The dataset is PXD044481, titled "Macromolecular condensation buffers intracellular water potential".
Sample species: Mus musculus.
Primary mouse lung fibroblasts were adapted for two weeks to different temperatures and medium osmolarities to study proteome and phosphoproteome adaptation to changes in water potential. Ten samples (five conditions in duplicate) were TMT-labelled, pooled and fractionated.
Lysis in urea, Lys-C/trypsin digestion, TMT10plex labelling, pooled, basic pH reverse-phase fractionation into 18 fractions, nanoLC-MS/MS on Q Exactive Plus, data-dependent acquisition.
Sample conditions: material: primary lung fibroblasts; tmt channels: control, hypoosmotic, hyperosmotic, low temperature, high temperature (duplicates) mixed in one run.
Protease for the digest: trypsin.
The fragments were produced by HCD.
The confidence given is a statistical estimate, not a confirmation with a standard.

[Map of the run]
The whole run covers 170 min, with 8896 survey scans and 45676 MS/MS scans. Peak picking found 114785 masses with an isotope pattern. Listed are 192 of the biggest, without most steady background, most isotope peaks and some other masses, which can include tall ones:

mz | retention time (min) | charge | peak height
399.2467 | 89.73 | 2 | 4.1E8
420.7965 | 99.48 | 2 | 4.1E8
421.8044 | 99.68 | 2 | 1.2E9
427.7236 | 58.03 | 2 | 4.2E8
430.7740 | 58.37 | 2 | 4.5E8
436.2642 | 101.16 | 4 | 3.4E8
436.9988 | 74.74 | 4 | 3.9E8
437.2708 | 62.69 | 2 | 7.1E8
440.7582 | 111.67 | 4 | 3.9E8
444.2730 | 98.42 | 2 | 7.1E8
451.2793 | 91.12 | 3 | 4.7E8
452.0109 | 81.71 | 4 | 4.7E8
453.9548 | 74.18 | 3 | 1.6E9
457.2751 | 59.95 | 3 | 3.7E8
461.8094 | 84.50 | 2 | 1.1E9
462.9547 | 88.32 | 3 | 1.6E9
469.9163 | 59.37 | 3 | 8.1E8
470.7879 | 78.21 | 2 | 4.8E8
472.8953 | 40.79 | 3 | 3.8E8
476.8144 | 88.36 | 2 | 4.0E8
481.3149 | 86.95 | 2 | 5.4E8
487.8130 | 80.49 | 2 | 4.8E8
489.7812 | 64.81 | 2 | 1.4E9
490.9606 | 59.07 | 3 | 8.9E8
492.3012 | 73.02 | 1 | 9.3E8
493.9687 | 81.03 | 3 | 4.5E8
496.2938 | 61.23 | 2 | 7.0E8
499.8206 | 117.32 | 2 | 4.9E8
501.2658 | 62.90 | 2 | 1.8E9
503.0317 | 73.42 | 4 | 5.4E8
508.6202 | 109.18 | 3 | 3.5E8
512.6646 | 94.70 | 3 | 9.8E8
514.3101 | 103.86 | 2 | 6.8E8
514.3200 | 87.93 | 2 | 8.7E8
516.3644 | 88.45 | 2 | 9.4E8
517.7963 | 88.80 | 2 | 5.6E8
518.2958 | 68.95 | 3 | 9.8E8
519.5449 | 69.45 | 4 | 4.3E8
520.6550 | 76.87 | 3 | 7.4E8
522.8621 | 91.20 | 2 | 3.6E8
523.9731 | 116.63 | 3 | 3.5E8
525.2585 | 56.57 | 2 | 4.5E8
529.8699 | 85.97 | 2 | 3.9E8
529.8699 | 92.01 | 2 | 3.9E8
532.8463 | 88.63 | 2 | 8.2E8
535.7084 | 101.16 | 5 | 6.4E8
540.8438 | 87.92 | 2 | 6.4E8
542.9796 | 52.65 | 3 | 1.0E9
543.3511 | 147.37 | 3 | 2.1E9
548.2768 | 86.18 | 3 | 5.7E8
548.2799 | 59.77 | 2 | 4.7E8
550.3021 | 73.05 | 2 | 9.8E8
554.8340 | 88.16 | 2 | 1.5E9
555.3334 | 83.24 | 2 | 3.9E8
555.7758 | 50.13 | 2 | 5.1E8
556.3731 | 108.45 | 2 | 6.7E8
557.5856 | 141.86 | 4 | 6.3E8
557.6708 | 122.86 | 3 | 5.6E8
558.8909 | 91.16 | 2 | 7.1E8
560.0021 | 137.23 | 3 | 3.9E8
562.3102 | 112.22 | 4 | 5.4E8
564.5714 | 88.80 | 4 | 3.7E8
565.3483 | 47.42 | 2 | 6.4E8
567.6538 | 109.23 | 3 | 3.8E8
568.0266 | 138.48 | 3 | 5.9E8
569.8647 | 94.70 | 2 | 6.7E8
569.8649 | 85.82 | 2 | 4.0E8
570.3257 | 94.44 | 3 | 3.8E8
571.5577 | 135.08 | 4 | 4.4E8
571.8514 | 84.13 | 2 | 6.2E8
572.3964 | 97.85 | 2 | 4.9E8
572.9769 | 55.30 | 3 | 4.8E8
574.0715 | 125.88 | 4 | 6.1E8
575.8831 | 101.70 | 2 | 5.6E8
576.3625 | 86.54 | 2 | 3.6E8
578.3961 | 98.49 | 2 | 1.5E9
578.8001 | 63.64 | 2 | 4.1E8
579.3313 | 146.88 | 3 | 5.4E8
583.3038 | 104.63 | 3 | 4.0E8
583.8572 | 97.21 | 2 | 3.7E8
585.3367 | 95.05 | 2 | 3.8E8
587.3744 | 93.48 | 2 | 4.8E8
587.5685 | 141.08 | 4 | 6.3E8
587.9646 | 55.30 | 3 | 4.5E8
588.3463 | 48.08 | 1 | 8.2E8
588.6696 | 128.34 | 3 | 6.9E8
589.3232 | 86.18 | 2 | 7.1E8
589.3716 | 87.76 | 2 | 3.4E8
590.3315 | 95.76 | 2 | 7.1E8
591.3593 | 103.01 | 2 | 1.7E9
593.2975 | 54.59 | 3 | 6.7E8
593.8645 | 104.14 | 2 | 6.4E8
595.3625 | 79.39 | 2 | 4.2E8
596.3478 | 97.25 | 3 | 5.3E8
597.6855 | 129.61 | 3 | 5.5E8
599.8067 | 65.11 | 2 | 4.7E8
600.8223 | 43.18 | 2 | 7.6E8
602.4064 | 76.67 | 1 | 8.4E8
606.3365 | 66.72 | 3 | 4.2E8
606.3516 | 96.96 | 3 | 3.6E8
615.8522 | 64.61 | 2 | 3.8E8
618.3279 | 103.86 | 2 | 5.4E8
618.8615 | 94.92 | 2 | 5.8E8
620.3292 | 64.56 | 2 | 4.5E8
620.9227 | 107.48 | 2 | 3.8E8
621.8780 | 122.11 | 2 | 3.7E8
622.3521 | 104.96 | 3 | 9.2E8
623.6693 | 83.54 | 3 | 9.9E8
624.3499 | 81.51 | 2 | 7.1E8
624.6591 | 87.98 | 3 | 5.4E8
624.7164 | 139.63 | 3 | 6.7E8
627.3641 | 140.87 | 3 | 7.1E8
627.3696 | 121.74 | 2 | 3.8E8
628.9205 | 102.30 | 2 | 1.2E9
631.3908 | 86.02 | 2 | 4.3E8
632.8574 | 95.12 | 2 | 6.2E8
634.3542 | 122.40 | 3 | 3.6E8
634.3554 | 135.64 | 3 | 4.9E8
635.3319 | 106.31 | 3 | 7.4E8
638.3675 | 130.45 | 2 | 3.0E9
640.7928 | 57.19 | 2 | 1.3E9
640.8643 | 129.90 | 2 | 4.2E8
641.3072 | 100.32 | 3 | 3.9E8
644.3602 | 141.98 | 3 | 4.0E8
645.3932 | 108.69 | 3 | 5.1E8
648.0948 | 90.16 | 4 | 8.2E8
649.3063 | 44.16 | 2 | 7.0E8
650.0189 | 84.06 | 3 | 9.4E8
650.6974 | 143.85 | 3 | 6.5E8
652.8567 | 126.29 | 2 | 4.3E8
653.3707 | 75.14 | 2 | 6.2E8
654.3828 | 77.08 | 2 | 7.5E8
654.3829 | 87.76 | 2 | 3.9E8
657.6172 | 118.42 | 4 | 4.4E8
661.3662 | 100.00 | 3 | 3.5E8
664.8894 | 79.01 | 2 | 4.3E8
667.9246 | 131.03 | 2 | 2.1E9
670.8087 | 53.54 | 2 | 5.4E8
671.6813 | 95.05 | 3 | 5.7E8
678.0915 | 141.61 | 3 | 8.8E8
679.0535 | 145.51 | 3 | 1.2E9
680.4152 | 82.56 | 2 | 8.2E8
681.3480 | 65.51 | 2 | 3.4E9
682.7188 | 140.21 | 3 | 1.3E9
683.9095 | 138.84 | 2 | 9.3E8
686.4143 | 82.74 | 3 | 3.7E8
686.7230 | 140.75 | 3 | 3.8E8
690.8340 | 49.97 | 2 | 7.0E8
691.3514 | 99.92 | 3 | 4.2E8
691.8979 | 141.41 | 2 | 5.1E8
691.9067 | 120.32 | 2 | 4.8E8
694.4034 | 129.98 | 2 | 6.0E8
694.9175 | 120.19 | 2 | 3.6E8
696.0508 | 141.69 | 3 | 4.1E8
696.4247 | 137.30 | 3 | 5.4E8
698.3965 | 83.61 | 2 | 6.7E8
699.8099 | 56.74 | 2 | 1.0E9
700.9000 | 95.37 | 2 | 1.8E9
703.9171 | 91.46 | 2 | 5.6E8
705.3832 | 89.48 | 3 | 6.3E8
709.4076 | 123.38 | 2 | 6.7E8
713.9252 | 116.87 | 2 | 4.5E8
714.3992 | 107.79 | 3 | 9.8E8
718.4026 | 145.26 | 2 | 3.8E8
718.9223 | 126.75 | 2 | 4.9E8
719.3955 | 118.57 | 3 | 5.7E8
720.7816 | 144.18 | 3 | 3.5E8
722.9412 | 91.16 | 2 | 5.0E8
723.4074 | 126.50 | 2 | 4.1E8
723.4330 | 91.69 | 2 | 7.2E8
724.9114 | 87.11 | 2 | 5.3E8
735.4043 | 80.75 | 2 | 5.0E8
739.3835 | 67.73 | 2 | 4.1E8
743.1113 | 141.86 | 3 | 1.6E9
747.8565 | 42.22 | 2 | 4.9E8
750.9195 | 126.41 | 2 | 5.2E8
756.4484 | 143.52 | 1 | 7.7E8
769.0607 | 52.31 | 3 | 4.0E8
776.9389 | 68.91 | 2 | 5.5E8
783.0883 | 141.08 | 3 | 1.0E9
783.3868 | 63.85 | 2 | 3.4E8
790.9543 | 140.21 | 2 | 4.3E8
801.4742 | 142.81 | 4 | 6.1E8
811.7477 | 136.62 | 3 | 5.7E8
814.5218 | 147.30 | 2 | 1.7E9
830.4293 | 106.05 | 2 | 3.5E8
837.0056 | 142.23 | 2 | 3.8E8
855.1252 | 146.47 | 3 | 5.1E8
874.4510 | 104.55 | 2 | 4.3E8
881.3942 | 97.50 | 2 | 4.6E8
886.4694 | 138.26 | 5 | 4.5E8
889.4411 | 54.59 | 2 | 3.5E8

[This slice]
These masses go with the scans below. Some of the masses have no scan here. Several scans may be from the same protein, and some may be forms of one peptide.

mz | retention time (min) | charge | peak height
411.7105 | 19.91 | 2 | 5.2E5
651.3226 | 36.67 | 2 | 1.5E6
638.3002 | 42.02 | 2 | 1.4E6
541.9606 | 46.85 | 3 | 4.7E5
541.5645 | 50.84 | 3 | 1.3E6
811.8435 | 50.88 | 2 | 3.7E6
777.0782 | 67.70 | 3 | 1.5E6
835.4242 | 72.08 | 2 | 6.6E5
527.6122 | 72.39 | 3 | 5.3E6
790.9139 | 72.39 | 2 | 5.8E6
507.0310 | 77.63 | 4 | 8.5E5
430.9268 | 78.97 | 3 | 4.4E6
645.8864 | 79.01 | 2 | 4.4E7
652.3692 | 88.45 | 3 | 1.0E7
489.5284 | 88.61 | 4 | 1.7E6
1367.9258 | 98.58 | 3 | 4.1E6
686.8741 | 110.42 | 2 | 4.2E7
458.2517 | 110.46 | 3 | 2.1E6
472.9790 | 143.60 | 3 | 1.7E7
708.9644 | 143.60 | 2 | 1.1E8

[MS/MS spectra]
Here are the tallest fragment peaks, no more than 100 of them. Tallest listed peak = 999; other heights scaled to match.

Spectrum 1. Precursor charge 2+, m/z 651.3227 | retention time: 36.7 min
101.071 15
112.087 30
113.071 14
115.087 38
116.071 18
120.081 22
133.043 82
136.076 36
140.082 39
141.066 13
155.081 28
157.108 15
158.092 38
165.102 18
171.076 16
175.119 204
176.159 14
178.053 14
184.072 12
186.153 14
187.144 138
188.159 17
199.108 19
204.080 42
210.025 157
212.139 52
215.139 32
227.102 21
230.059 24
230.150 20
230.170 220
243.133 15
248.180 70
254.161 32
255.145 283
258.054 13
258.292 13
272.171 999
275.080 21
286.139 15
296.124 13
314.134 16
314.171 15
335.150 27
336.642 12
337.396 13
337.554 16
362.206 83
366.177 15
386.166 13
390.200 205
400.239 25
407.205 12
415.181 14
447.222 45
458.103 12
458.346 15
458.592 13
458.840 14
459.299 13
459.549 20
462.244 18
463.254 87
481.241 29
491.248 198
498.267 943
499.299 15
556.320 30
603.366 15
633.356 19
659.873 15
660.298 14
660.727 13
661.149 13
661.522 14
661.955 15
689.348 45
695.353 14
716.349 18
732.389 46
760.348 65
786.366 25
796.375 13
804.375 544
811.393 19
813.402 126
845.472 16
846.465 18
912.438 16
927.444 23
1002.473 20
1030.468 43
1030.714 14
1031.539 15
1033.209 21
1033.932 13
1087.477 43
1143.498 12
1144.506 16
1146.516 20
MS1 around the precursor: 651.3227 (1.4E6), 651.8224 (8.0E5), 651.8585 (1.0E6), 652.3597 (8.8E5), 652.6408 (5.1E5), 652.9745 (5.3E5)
Peptide: [+229.1629]-C[+57.0215]TPTDPEPR
How sure: firm
Protein: Alpha-1-syntrophin (Snta1, Q61234)
Fragment assignments: 175.119 is y(1), 272.171 is y(2), 498.267 is y(4), 811.393 is y(7), 912.438 is y(8), 390.200 is b(1), 491.248 is b(2), 689.348 is b(4), 804.375 is b(5), 1030.468 is b(7), 157.108 is y(1)-H2O, 158.092 is y(1)-NH3, 254.161 is y(2)-H2O, 255.145 is y(2)-NH3, 481.241 is y(4)-NH3, 786.366 is b(5)-H2O, 362.206 is a(1), 463.254 is a(2), 1002.473 is a(7), 199.108 is TP internal, 227.102 is PE internal, 296.124 is PTD-H2O internal, 314.134 is PTD internal, 415.181 is TPTD internal, 112.087 is imm(R-NH3), 133.043 is imm(C(cam)), 230.170 is cleaved tag

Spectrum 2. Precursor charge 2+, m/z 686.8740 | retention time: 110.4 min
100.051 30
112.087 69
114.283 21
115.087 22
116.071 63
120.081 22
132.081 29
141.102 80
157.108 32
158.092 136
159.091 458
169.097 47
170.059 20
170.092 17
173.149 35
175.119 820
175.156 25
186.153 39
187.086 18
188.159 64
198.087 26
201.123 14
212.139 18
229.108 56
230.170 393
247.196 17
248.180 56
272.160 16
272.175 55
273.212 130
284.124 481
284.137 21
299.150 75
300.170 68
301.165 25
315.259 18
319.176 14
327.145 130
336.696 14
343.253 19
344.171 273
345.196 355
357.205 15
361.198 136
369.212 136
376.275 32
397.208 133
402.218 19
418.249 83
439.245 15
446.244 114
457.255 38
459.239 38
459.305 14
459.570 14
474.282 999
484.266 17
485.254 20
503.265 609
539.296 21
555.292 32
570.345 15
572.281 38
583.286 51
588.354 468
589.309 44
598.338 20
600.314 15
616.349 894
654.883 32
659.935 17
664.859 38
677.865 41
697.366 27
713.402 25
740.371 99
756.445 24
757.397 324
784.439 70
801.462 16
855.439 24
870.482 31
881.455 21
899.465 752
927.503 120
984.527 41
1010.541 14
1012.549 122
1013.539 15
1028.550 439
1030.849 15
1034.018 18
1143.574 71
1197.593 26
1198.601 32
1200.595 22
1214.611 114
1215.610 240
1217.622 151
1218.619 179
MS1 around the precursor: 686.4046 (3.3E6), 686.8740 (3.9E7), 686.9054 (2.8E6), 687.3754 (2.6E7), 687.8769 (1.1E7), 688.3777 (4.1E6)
Peptide: [+229.1629]-DTGIPADIWR
How sure: firm
Protein: Methionine--tRNA ligase, cytoplasmic (Mars1, Q68FL6)
Fragment assignments: 175.119 is y(1), 361.198 is y(2), 474.282 is y(3), 589.309 is y(4), 757.397 is y(6), 870.482 is y(7), 927.503 is y(8), 1028.550 is y(9), 345.196 is b(1), 446.244 is b(2), 503.265 is b(3), 616.349 is b(4), 713.402 is b(5), 784.439 is b(6), 899.465 is b(7), 1012.549 is b(8), 157.108 is y(1)-H2O, 158.092 is y(1)-NH3, 344.171 is y(2)-NH3, 457.255 is y(3)-NH3, 572.281 is y(4)-NH3, 740.371 is y(6)-NH3, 1010.541 is y(9)-H2O, 485.254 is b(3)-H2O, 598.338 is b(4)-H2O, 881.455 is b(7)-H2O, 418.249 is a(2), 588.354 is a(4), 756.445 is a(6), 677.865 is prec-H2O^2, 141.102 is PA-CO internal, 169.097 is PA internal, 272.160 is TGI internal, 272.175 is IW-CO internal, 284.124 is PAD internal, 300.170 is IW internal, 369.212 is TGIP internal, 397.208 is IPAD internal, 583.286 is PADIW internal, 112.087 is imm(R-NH3), 159.091 is imm(W), 230.170 is cleaved tag

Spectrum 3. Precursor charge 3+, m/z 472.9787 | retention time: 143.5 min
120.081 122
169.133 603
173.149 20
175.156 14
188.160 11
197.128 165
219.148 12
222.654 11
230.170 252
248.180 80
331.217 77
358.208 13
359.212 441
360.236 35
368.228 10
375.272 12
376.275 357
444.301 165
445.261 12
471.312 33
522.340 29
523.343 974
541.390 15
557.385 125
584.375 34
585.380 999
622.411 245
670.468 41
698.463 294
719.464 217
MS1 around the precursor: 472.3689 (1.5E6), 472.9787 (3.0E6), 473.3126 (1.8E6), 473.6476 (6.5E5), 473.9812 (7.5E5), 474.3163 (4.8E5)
Peptide: [+229.1629]-EILIPVFK[+229.1629]
How sure: firm
Protein: ATP-citrate synthase (Acly, Q91V92)
Fragment assignments: 376.275 is y(1), 523.343 is y(2), 622.411 is y(3), 719.464 is y(4), 360.236 is y(4)^2, 359.212 is b(1), 585.380 is b(3), 698.463 is b(4), 331.217 is a(1), 444.301 is a(2), 557.385 is a(3), 670.468 is a(4), 169.133 is PV-CO internal, 197.128 is PV internal, 120.081 is imm(F), 230.170 is cleaved tag

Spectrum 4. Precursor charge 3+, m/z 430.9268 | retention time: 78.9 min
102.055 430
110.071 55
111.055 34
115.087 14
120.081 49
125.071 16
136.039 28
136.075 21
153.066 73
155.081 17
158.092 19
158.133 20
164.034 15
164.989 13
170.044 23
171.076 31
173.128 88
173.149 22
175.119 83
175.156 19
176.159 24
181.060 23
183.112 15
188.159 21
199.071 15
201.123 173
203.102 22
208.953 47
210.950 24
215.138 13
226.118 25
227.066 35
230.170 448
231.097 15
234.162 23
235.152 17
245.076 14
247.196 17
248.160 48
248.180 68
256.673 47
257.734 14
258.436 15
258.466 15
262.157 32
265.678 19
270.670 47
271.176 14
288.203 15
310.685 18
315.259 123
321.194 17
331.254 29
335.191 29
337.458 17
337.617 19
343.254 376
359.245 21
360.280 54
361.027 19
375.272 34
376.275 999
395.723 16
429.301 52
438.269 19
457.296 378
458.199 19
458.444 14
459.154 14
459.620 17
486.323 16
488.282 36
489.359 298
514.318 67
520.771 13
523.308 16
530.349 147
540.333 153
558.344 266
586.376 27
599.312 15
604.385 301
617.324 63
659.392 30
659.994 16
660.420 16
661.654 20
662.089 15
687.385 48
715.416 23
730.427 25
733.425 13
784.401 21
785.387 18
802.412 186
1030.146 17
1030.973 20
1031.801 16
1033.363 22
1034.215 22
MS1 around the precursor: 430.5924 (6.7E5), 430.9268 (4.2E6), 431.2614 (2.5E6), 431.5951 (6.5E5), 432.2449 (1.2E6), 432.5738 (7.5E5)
Peptide: [+229.1629]-LNTEDIK[+229.1629]
How sure: firm
Protein: ATP-citrate synthase (Acly, Q91V92)
Fragment assignments: 376.275 is y(1), 489.359 is y(2), 604.385 is y(3), 733.425 is y(4), 343.254 is b(1), 457.296 is b(2), 558.344 is b(3), 687.385 is b(4), 802.412 is b(5), 359.245 is y(1)-NH3, 586.376 is y(3)-H2O, 715.416 is y(4)-H2O, 540.333 is b(3)-H2O, 784.401 is b(5)-H2O, 785.387 is b(5)-NH3, 315.259 is a(1), 429.301 is a(2), 530.349 is a(3), 659.392 is a(4), 203.102 is TE-CO internal, 227.066 is ED-H2O internal, 231.097 is TE internal, 245.076 is ED internal, 102.055 is imm(E), 230.170 is cleaved tag

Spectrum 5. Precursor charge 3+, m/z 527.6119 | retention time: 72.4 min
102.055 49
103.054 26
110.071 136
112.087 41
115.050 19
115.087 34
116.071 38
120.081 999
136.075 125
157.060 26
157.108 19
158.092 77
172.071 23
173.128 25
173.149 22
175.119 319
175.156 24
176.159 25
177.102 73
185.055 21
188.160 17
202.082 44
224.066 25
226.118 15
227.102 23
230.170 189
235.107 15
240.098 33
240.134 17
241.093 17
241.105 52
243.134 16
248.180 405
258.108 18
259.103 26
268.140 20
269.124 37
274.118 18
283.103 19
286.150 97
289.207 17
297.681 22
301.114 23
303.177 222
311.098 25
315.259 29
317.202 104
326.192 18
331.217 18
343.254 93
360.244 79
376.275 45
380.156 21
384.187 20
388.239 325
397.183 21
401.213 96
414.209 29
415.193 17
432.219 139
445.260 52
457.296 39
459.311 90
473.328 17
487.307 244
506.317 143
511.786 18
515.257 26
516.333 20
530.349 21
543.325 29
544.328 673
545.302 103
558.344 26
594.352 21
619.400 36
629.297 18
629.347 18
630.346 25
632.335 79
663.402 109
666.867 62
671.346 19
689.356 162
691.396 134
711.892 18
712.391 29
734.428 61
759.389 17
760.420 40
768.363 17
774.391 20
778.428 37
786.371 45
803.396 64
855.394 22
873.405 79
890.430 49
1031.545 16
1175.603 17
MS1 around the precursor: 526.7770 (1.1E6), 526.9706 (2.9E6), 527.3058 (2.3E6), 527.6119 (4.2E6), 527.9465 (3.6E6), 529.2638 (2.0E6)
Peptide: [+229.1629]-SAVGFSNGSLEQR
How sure: firm
Protein: G-protein coupled receptor family C group 5 member B (Gprc5b, Q923Z0)
Fragment assignments: 175.119 is y(1), 303.177 is y(2), 432.219 is y(3), 545.302 is y(4), 632.335 is y(5), 689.356 is y(6), 803.396 is y(7), 890.430 is y(8), 317.202 is b(1), 388.239 is b(2), 487.307 is b(3), 544.328 is b(4), 691.396 is b(5), 778.428 is b(6), 157.108 is y(1)-H2O, 158.092 is y(1)-NH3, 286.150 is y(2)-NH3, 414.209 is y(3)-H2O, 415.193 is y(3)-NH3, 671.346 is y(6)-H2O, 786.371 is y(7)-NH3, 873.405 is y(8)-NH3, 760.420 is b(6)-H2O, 289.207 is a(1), 360.244 is a(2), 459.311 is a(3), 516.333 is a(4), 663.402 is a(5), 172.071 is NG internal, 202.082 is SN internal, 235.107 is FS internal, 240.098 is EQ-H2O internal, 241.093 is SNG-H2O internal, 243.134 is LE internal, 258.108 is EQ internal, 259.103 is SNG internal, 102.055 is imm(E), 112.087 is imm(R-NH3), 120.081 is imm(F), 230.170 is cleaved tag

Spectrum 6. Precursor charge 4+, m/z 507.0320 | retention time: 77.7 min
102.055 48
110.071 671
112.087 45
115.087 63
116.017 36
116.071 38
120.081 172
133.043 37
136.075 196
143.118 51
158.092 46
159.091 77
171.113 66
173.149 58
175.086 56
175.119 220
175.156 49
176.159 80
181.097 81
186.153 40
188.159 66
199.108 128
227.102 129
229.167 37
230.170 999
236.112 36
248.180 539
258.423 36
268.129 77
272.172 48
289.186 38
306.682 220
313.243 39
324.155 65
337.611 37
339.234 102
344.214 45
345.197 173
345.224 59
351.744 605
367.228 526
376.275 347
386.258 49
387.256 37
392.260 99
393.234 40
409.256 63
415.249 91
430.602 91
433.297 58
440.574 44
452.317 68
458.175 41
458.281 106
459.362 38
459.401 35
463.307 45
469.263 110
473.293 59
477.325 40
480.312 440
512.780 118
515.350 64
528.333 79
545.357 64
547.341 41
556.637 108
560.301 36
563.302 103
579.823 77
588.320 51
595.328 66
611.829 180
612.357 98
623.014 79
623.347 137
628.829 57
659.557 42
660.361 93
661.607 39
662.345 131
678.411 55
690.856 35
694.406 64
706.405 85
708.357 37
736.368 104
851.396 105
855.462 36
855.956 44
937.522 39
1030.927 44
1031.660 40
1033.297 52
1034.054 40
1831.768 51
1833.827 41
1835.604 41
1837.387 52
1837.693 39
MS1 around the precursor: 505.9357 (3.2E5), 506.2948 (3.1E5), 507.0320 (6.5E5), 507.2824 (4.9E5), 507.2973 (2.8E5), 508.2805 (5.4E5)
Peptide: [+229.1629]-HIPEPPTSPLDSPRPR
How sure: firm
Protein: Pleckstrin homology domain-containing family G member 2 (Plekhg2, Q6KAU7)
Fragment assignments: 175.119 is y(1), 272.172 is y(2), 612.357 is y(5), 306.682 is y(5)^2, 937.522 is y(8), 469.263 is y(8)^2, 512.780 is y(9)^2, 563.302 is y(10)^2, 611.829 is y(11)^2, 660.361 is y(12)^2, 440.574 is y(12)^3, 367.228 is b(1), 480.312 is b(2), 289.186 is b(3)^2, 706.405 is b(4), 158.092 is y(1)-NH3, 595.328 is y(5)-NH3, 339.234 is a(1), 452.317 is a(2), 678.411 is a(4), 324.155 is PEP internal, 102.055 is imm(E), 110.071 is imm(H), 112.087 is imm(R-NH3), 230.170 is cleaved tag

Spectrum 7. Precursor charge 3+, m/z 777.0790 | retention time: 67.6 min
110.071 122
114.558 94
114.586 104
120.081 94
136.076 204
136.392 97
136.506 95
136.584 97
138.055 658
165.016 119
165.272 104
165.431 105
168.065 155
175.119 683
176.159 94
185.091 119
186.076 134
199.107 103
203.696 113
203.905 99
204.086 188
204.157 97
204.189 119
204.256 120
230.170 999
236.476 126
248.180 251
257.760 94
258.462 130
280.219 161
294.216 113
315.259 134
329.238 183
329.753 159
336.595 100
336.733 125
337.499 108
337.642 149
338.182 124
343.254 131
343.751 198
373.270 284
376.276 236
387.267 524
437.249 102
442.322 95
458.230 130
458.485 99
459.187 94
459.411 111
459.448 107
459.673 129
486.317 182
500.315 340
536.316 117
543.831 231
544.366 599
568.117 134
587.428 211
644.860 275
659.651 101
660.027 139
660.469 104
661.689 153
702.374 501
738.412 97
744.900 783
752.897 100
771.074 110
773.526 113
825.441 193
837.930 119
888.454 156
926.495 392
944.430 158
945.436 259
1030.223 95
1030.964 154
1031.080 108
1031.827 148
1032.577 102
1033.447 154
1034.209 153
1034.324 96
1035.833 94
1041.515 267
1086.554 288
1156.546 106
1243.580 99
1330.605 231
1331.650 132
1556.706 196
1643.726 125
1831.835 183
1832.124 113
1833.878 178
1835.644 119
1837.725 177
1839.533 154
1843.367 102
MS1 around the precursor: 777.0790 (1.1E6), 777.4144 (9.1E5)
Peptide: [+229.1629]-K[+229.1629]VSPESSDDTSTTVVYR
How sure: firm
Protein: Isoform 2 of Glutaminase kidney isoform, mitochondrial (Gls, D3Z7P3-2)
Fragment assignments: 175.119 is y(1), 338.182 is y(2), 437.249 is y(3), 536.316 is y(4), 738.412 is y(6), 825.441 is y(7), 926.495 is y(8), 1041.515 is y(9), 1156.546 is y(10), 1243.580 is y(11), 1330.605 is y(12), 1556.706 is y(14), 1643.726 is y(15), 587.428 is b(1), 294.216 is b(1)^2, 343.751 is b(2)^2, 773.526 is b(3), 387.267 is b(3)^2, 500.315 is b(5)^2, 543.831 is b(6)^2, 644.860 is b(8)^2, 702.374 is b(9)^2, 752.897 is b(10)^2, 837.930 is b(12)-H2O^2, 888.454 is b(13)-H2O^2, 771.074 is prec-H2O^3, 136.076 is imm(Y), 230.170 is cleaved tag

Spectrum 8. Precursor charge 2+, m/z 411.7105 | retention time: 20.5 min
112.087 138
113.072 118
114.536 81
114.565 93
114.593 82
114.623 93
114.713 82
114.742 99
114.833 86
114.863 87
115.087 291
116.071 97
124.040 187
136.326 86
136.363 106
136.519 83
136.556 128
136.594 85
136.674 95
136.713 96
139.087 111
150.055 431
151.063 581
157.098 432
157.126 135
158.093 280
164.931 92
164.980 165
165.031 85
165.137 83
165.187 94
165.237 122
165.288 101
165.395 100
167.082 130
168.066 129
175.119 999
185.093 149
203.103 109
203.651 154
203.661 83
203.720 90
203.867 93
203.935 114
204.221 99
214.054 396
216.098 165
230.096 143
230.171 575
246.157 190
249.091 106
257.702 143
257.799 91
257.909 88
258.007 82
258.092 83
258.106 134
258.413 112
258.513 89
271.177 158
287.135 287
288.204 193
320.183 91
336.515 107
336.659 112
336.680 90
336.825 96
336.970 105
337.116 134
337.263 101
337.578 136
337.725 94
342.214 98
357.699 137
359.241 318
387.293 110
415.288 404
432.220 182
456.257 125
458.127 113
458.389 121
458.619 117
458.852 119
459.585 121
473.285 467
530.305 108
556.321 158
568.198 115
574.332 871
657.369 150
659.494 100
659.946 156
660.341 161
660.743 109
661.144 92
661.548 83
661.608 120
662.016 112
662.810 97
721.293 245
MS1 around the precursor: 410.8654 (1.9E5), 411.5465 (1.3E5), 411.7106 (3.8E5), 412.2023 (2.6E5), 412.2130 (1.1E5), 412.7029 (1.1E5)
Peptide: no peptide assigned

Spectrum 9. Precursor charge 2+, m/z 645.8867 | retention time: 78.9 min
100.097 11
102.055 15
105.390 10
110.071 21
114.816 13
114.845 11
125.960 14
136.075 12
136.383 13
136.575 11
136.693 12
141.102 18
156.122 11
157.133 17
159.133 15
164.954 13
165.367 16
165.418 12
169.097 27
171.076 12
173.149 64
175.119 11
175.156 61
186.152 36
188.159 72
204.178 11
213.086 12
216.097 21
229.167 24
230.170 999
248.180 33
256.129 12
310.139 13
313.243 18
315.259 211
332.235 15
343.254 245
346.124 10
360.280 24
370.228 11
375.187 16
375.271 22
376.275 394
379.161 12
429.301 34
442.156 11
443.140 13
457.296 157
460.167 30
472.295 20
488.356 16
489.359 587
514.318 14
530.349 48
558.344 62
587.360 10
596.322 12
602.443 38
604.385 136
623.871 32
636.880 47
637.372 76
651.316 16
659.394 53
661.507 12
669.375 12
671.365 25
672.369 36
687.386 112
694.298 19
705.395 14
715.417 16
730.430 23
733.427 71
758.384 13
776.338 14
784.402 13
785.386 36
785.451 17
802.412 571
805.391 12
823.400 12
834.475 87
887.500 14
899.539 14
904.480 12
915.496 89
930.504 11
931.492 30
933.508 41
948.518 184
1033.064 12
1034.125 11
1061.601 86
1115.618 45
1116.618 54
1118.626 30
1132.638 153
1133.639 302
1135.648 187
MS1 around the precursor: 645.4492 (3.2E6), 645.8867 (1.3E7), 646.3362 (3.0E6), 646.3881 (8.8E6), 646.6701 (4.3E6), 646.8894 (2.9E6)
Same neutral mass as scan 4, at another charge and at about the same time. The peaks in common include that scan's b(2), b(3), b(4), b(5), y(1), y(2), y(3) and y(4).
Peptide: [+229.1629]-LNTEDIK[+229.1629]
How sure: firm
Protein: ATP-citrate synthase (Acly, Q91V92)
Fragment assignments: 376.275 is y(1), 489.359 is y(2), 604.385 is y(3), 733.427 is y(4), 834.475 is y(5), 948.518 is y(6), 343.254 is b(1), 457.296 is b(2), 558.344 is b(3), 687.386 is b(4), 802.412 is b(5), 915.496 is b(6), 587.360 is y(3)-NH3, 715.417 is y(4)-H2O, 930.504 is y(6)-H2O, 931.492 is y(6)-NH3, 669.375 is b(4)-H2O, 784.402 is b(5)-H2O, 785.386 is b(5)-NH3, 315.259 is a(1), 429.301 is a(2), 530.349 is a(3), 659.394 is a(4), 887.500 is a(6), 636.880 is prec-H2O^2, 637.372 is prec-NH3^2, 216.097 is NT internal, 346.124 is TED internal, 460.167 is NTED internal, 102.055 is imm(E), 230.170 is cleaved tag

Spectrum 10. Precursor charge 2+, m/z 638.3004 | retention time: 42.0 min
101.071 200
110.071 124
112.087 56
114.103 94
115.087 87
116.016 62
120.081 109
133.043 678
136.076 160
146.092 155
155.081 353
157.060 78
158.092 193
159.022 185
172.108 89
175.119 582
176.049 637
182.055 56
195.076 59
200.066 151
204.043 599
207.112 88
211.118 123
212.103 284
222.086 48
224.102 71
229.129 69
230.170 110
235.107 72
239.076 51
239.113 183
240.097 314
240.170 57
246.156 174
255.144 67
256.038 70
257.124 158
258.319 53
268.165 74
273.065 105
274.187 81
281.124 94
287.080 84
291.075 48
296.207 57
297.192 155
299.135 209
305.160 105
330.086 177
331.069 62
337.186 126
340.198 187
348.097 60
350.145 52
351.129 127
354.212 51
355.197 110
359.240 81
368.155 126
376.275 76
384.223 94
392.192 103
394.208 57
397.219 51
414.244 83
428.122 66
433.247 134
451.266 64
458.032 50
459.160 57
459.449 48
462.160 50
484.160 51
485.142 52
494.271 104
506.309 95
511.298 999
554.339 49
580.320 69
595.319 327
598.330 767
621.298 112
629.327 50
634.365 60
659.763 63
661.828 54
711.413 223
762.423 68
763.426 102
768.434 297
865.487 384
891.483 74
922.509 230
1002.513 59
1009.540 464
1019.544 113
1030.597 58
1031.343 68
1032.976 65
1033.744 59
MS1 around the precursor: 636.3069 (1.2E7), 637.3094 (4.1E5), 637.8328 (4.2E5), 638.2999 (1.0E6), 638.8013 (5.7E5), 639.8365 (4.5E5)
Peptide: no reliable match

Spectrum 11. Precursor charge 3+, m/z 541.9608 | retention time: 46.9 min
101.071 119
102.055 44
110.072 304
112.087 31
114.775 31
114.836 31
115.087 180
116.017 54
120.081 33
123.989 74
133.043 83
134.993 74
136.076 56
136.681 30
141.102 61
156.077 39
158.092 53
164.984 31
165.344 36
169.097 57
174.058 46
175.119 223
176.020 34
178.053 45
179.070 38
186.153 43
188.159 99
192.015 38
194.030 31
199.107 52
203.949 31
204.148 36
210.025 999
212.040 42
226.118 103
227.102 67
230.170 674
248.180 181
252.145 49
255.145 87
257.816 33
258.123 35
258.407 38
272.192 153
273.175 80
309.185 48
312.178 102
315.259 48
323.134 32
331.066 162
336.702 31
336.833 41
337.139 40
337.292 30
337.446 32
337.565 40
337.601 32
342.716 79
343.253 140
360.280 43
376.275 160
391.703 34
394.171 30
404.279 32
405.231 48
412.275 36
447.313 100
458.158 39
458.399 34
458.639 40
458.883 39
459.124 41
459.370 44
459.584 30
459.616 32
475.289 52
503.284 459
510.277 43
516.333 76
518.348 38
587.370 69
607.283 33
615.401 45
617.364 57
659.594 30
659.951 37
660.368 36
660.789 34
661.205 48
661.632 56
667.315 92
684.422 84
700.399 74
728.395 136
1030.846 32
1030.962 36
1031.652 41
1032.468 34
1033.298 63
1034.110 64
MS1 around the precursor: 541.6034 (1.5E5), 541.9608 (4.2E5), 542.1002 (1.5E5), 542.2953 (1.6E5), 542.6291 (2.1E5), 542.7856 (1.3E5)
Peptide: unidentified

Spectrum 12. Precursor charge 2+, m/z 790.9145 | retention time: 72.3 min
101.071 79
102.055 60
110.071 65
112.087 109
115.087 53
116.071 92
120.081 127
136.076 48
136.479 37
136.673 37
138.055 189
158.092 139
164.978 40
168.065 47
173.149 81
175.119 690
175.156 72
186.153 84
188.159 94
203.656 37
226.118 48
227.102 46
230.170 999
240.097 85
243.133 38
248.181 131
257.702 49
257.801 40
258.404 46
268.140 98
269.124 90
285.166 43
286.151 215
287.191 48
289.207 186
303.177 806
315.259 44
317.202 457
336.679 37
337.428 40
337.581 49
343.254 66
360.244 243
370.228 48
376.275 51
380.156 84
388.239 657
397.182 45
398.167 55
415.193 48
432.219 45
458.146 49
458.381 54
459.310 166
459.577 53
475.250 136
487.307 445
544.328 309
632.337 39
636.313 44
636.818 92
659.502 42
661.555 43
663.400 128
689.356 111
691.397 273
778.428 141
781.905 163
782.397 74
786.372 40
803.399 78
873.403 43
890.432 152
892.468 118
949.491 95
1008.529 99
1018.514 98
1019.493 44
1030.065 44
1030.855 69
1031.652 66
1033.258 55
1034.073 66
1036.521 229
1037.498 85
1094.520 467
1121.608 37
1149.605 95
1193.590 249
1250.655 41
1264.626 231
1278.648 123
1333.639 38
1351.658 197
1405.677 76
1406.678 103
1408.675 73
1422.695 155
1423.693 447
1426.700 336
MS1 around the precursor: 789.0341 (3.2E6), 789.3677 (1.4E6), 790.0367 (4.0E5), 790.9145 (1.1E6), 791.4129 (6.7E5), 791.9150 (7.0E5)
Same neutral mass as scan 5, at another charge and at about the same time. Shared peaks include scan 5's b(6), y(1), y(2), y(3), y(5), y(6), y(7) and y(8).
Peptide: [+229.1629]-SAVGFSNGSLEQR
How sure: firm
Protein: G-protein coupled receptor family C group 5 member B (Gprc5b, Q923Z0)
Fragment assignments: 175.119 is y(1), 303.177 is y(2), 432.219 is y(3), 632.337 is y(5), 689.356 is y(6), 803.399 is y(7), 890.432 is y(8), 1037.498 is y(9), 1094.520 is y(10), 1193.590 is y(11), 1264.626 is y(12), 317.202 is b(1), 388.239 is b(2), 487.307 is b(3), 544.328 is b(4), 691.397 is b(5), 778.428 is b(6), 892.468 is b(7), 949.491 is b(8), 1036.521 is b(9), 1149.605 is b(10), 1278.648 is b(11), 158.092 is y(1)-NH3, 285.166 is y(2)-H2O, 286.151 is y(2)-NH3, 415.193 is y(3)-NH3, 786.372 is y(7)-NH3, 873.403 is y(8)-NH3, 370.228 is b(2)-H2O, 1018.514 is b(9)-H2O, 1019.493 is b(9)-NH3, 289.207 is a(1), 360.244 is a(2), 459.310 is a(3), 663.400 is a(5), 1008.529 is a(9), 1121.608 is a(10), 1250.655 is a(11), 781.905 is prec-H2O^2, 782.397 is prec-NH3^2, 243.133 is LE internal, 101.071 is imm(Q), 102.055 is imm(E), 112.087 is imm(R-NH3), 120.081 is imm(F), 230.170 is cleaved tag

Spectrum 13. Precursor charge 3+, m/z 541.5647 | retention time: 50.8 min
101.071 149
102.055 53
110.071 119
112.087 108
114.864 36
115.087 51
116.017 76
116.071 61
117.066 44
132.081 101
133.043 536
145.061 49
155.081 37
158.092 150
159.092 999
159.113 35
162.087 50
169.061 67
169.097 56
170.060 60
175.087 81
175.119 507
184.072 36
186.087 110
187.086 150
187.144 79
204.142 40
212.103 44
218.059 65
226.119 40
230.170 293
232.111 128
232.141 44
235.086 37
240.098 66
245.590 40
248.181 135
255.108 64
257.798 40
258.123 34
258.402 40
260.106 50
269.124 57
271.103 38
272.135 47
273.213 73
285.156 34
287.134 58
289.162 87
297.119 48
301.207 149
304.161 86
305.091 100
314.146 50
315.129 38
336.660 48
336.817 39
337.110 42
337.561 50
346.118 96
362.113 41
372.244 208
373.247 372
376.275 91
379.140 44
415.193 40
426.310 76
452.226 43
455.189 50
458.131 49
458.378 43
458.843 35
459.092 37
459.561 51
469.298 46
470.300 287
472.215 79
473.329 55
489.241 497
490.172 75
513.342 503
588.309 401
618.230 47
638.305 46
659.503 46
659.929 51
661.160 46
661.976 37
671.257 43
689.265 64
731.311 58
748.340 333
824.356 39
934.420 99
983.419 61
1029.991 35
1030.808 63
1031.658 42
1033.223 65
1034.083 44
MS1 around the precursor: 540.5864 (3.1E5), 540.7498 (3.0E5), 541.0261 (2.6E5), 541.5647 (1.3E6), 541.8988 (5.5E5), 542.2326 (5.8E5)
Peptide: SGC[+57.0215]GQQAWC[+57.0215]VGQER
How sure: firm
Protein: Multiple epidermal growth factor-like domains protein 6 (Megf6, Q80V70)
Fragment assignments: 175.119 is y(1), 304.161 is y(2), 489.241 is y(4), 588.309 is y(5), 748.340 is y(6), 934.420 is y(7), 145.061 is b(2), 305.091 is b(3), 362.113 is b(4), 490.172 is b(5), 618.230 is b(6), 689.265 is b(7), 158.092 is y(1)-NH3, 287.134 is y(2)-NH3, 415.193 is y(3)-NH3, 472.215 is y(4)-NH3, 731.311 is y(6)-NH3, 671.257 is b(7)-H2O, 117.066 is a(2), 285.156 is VGQ internal, 297.119 is GQE-H2O internal, 314.146 is GQQ internal, 315.129 is GQE internal, 346.118 is C[+57.0215]GQ internal, 101.071 is imm(Q), 102.055 is imm(E), 112.087 is imm(R-NH3), 133.043 is imm(C(cam)), 159.092 is imm(W)

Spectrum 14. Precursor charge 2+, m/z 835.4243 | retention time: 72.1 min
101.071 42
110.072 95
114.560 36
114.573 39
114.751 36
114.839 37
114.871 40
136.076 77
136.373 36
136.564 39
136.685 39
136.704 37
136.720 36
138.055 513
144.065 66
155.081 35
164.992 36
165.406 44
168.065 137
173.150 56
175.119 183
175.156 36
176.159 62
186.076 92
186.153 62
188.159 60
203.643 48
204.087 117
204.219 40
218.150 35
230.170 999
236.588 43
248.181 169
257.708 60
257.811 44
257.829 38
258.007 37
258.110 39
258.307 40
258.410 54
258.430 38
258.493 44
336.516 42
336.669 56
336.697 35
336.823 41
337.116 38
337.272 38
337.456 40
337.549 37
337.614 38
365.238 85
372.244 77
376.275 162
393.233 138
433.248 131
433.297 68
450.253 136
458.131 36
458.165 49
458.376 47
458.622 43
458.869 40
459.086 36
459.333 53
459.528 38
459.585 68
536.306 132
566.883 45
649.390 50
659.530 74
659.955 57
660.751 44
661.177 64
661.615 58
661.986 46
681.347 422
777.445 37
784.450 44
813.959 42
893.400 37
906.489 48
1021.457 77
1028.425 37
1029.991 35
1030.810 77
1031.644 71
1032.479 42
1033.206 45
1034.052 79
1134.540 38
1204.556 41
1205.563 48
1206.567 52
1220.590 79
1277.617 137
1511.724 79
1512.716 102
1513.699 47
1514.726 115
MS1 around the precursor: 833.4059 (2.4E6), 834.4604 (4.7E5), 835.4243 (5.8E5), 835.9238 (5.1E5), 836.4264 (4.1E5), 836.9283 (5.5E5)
Peptide: [+229.1629]-YGPGC[+57.0215]EQIC[+57.0215]K[+229.1629]
How sure: firm
Protein: Multiple epidermal growth factor-like domains protein 6 (Megf6, Q80V70)
Fragment assignments: 376.275 is y(1), 536.306 is y(2), 649.390 is y(3), 777.445 is y(4), 906.489 is y(5), 1220.590 is y(8), 1277.617 is y(9), 393.233 is b(1), 450.253 is b(2), 893.400 is b(6), 1021.457 is b(7), 1134.540 is b(8), 365.238 is a(1), 101.071 is imm(Q), 136.076 is imm(Y), 230.170 is cleaved tag

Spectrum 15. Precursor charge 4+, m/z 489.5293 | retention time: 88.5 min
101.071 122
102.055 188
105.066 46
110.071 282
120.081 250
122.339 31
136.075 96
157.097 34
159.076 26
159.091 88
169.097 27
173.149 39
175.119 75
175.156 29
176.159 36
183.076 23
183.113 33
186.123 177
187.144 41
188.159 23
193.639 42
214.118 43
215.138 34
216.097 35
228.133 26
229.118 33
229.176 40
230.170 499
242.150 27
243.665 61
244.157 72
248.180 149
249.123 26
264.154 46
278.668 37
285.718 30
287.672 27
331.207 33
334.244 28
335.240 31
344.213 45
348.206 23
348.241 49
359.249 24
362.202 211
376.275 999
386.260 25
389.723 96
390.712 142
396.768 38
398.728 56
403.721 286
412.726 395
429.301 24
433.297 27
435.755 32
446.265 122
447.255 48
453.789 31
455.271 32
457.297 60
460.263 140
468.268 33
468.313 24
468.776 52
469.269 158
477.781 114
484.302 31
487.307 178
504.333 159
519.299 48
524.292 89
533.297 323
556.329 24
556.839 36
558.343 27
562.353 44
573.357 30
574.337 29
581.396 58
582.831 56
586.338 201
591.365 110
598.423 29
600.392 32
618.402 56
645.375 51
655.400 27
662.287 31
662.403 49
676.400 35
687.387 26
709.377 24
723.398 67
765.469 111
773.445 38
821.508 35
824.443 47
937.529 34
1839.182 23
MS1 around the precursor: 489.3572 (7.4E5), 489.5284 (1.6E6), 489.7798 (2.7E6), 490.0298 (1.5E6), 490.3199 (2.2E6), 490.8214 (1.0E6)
Peptide: [+229.1629]-NIEHTLQVEASQK[+229.1629]
How sure: firm
Protein: Serine hydrolase-like protein (Serhl, Q9EPB5)
Fragment assignments: 376.275 is y(1), 504.333 is y(2), 591.365 is y(3), 662.403 is y(4), 344.213 is b(1), 457.297 is b(2), 586.338 is b(3), 723.398 is b(4), 362.202 is b(4)^2, 824.443 is b(5), 412.726 is b(5)^2, 937.529 is b(6), 469.269 is b(6)^2, 533.297 is b(7)^2, 582.831 is b(8)^2, 359.249 is y(1)-NH3, 487.307 is y(2)-NH3, 244.157 is y(2)-NH3^2, 573.357 is y(3)-H2O, 574.337 is y(3)-NH3, 287.672 is y(3)-NH3^2, 645.375 is y(4)-NH3, 403.721 is b(5)-H2O^2, 460.263 is b(6)-H2O^2, 524.292 is b(7)-H2O^2, 429.301 is a(2), 558.343 is a(3), 159.076 is AS internal, 187.144 is TL-CO internal, 215.138 is TL internal, 216.097 is SQ internal, 228.133 is QV internal, 229.118 is VE internal, 242.150 is LQ internal, 101.071 is imm(Q), 102.055 is imm(E), 110.071 is imm(H), 230.170 is cleaved tag

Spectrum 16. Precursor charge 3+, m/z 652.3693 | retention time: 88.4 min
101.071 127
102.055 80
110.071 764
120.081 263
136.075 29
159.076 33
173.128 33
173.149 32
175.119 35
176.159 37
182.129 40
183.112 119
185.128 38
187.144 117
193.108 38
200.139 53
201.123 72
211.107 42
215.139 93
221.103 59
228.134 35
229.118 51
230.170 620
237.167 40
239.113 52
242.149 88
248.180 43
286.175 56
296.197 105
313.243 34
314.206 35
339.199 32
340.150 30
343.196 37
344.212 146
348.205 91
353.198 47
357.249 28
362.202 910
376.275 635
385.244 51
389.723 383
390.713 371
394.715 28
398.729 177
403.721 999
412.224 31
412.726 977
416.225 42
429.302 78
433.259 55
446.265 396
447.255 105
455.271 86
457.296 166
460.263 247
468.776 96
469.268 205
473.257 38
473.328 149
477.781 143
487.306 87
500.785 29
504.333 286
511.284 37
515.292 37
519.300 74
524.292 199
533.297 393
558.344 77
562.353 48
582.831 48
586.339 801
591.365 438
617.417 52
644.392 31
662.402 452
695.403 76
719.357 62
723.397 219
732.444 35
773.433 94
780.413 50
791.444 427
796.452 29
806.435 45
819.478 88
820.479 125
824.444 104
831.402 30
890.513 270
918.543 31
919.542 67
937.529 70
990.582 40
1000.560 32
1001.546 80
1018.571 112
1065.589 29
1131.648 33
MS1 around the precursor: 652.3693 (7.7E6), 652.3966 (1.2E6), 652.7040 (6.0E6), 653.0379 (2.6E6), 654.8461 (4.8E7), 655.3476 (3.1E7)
Same neutral mass as scan 15, in a different charge state and at about the same time. The peaks in common include that scan's b(6), b(6)^2, b(7)^2, b(8)^2, y(1), y(2), y(3) and y(4).
Peptide: [+229.1629]-NIEHTLQVEASQK[+229.1629]
How sure: firm
Protein: Serine hydrolase-like protein (Serhl, Q9EPB5)
Fragment assignments: 376.275 is y(1), 504.333 is y(2), 591.365 is y(3), 662.402 is y(4), 791.444 is y(5), 890.513 is y(6), 1018.571 is y(7), 1131.648 is y(8), 344.212 is b(1), 457.296 is b(2), 586.339 is b(3), 723.397 is b(4), 362.202 is b(4)^2, 824.444 is b(5), 412.726 is b(5)^2, 937.529 is b(6), 469.268 is b(6)^2, 1065.589 is b(7), 533.297 is b(7)^2, 582.831 is b(8)^2, 487.306 is y(2)-NH3, 644.392 is y(4)-H2O, 773.433 is y(5)-H2O, 1000.560 is y(7)-H2O, 1001.546 is y(7)-NH3, 500.785 is y(7)-H2O^2, 353.198 is b(4)-H2O^2, 403.721 is b(5)-H2O^2, 460.263 is b(6)-H2O^2, 524.292 is b(7)-H2O^2, 429.302 is a(2), 558.344 is a(3), 695.403 is a(4), 796.452 is a(5), 159.076 is AS internal, 187.144 is TL-CO internal, 200.139 is QV-CO internal, 201.123 is VE-CO internal, 211.107 is VE-H2O internal, 215.139 is TL internal, 221.103 is HT-H2O internal, 228.134 is QV internal, 229.118 is VE internal, 239.113 is HT internal, 242.149 is LQ internal, 343.196 is TLQ internal, 101.071 is imm(Q), 102.055 is imm(E), 110.071 is imm(H), 230.170 is cleaved tag

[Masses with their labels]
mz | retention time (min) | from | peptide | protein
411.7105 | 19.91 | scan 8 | no label | -
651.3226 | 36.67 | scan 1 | [+229.1629]-C[+57.0215]TPTDPEPR | Snta1
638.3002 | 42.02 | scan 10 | no label | -
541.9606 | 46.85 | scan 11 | no label | -
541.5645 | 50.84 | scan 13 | SGC[+57.0215]GQQAWC[+57.0215]VGQER | Megf6
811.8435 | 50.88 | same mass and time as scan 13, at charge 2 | SGC[+57.0215]GQQAWC[+57.0215]VGQER | Megf6
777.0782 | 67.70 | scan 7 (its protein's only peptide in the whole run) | [+229.1629]-K[+229.1629]VSPESSDDTSTTVVYR | Gls (rests on one peptide)
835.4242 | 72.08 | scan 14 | [+229.1629]-YGPGC[+57.0215]EQIC[+57.0215]K[+229.1629] | Megf6
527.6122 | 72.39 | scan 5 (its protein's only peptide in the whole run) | [+229.1629]-SAVGFSNGSLEQR | Gprc5b (rests on one peptide)
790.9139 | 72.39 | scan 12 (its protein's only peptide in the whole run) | [+229.1629]-SAVGFSNGSLEQR | Gprc5b (rests on one peptide)
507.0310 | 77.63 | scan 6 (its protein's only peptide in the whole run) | [+229.1629]-HIPEPPTSPLDSPRPR | Plekhg2 (rests on one peptide)
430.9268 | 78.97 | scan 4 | [+229.1629]-LNTEDIK[+229.1629] | Acly
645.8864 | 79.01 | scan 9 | [+229.1629]-LNTEDIK[+229.1629] | Acly
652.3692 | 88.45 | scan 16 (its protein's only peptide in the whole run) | [+229.1629]-NIEHTLQVEASQK[+229.1629] | Serhl (rests on one peptide)
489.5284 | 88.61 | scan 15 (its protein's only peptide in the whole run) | [+229.1629]-NIEHTLQVEASQK[+229.1629] | Serhl (rests on one peptide)
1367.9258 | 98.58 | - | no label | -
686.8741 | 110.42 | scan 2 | [+229.1629]-DTGIPADIWR | Mars1
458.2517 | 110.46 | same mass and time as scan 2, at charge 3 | [+229.1629]-DTGIPADIWR | Mars1
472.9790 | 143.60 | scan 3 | [+229.1629]-EILIPVFK[+229.1629] | Acly
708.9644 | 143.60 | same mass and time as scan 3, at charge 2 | [+229.1629]-EILIPVFK[+229.1629] | Acly

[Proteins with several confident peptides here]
- Scans 3, 4 and 9: 2 peptides of ATP-citrate synthase (Acly, Q91V92). These scans cover residues 160-166 and 537-544 of its 1091 residues.
- Scans 13 and 14: 2 peptides of Multiple epidermal growth factor-like domains protein 6 (Megf6, Q80V70). These scans cover residues 71-84 and 1256-1265 of its 1572 residues.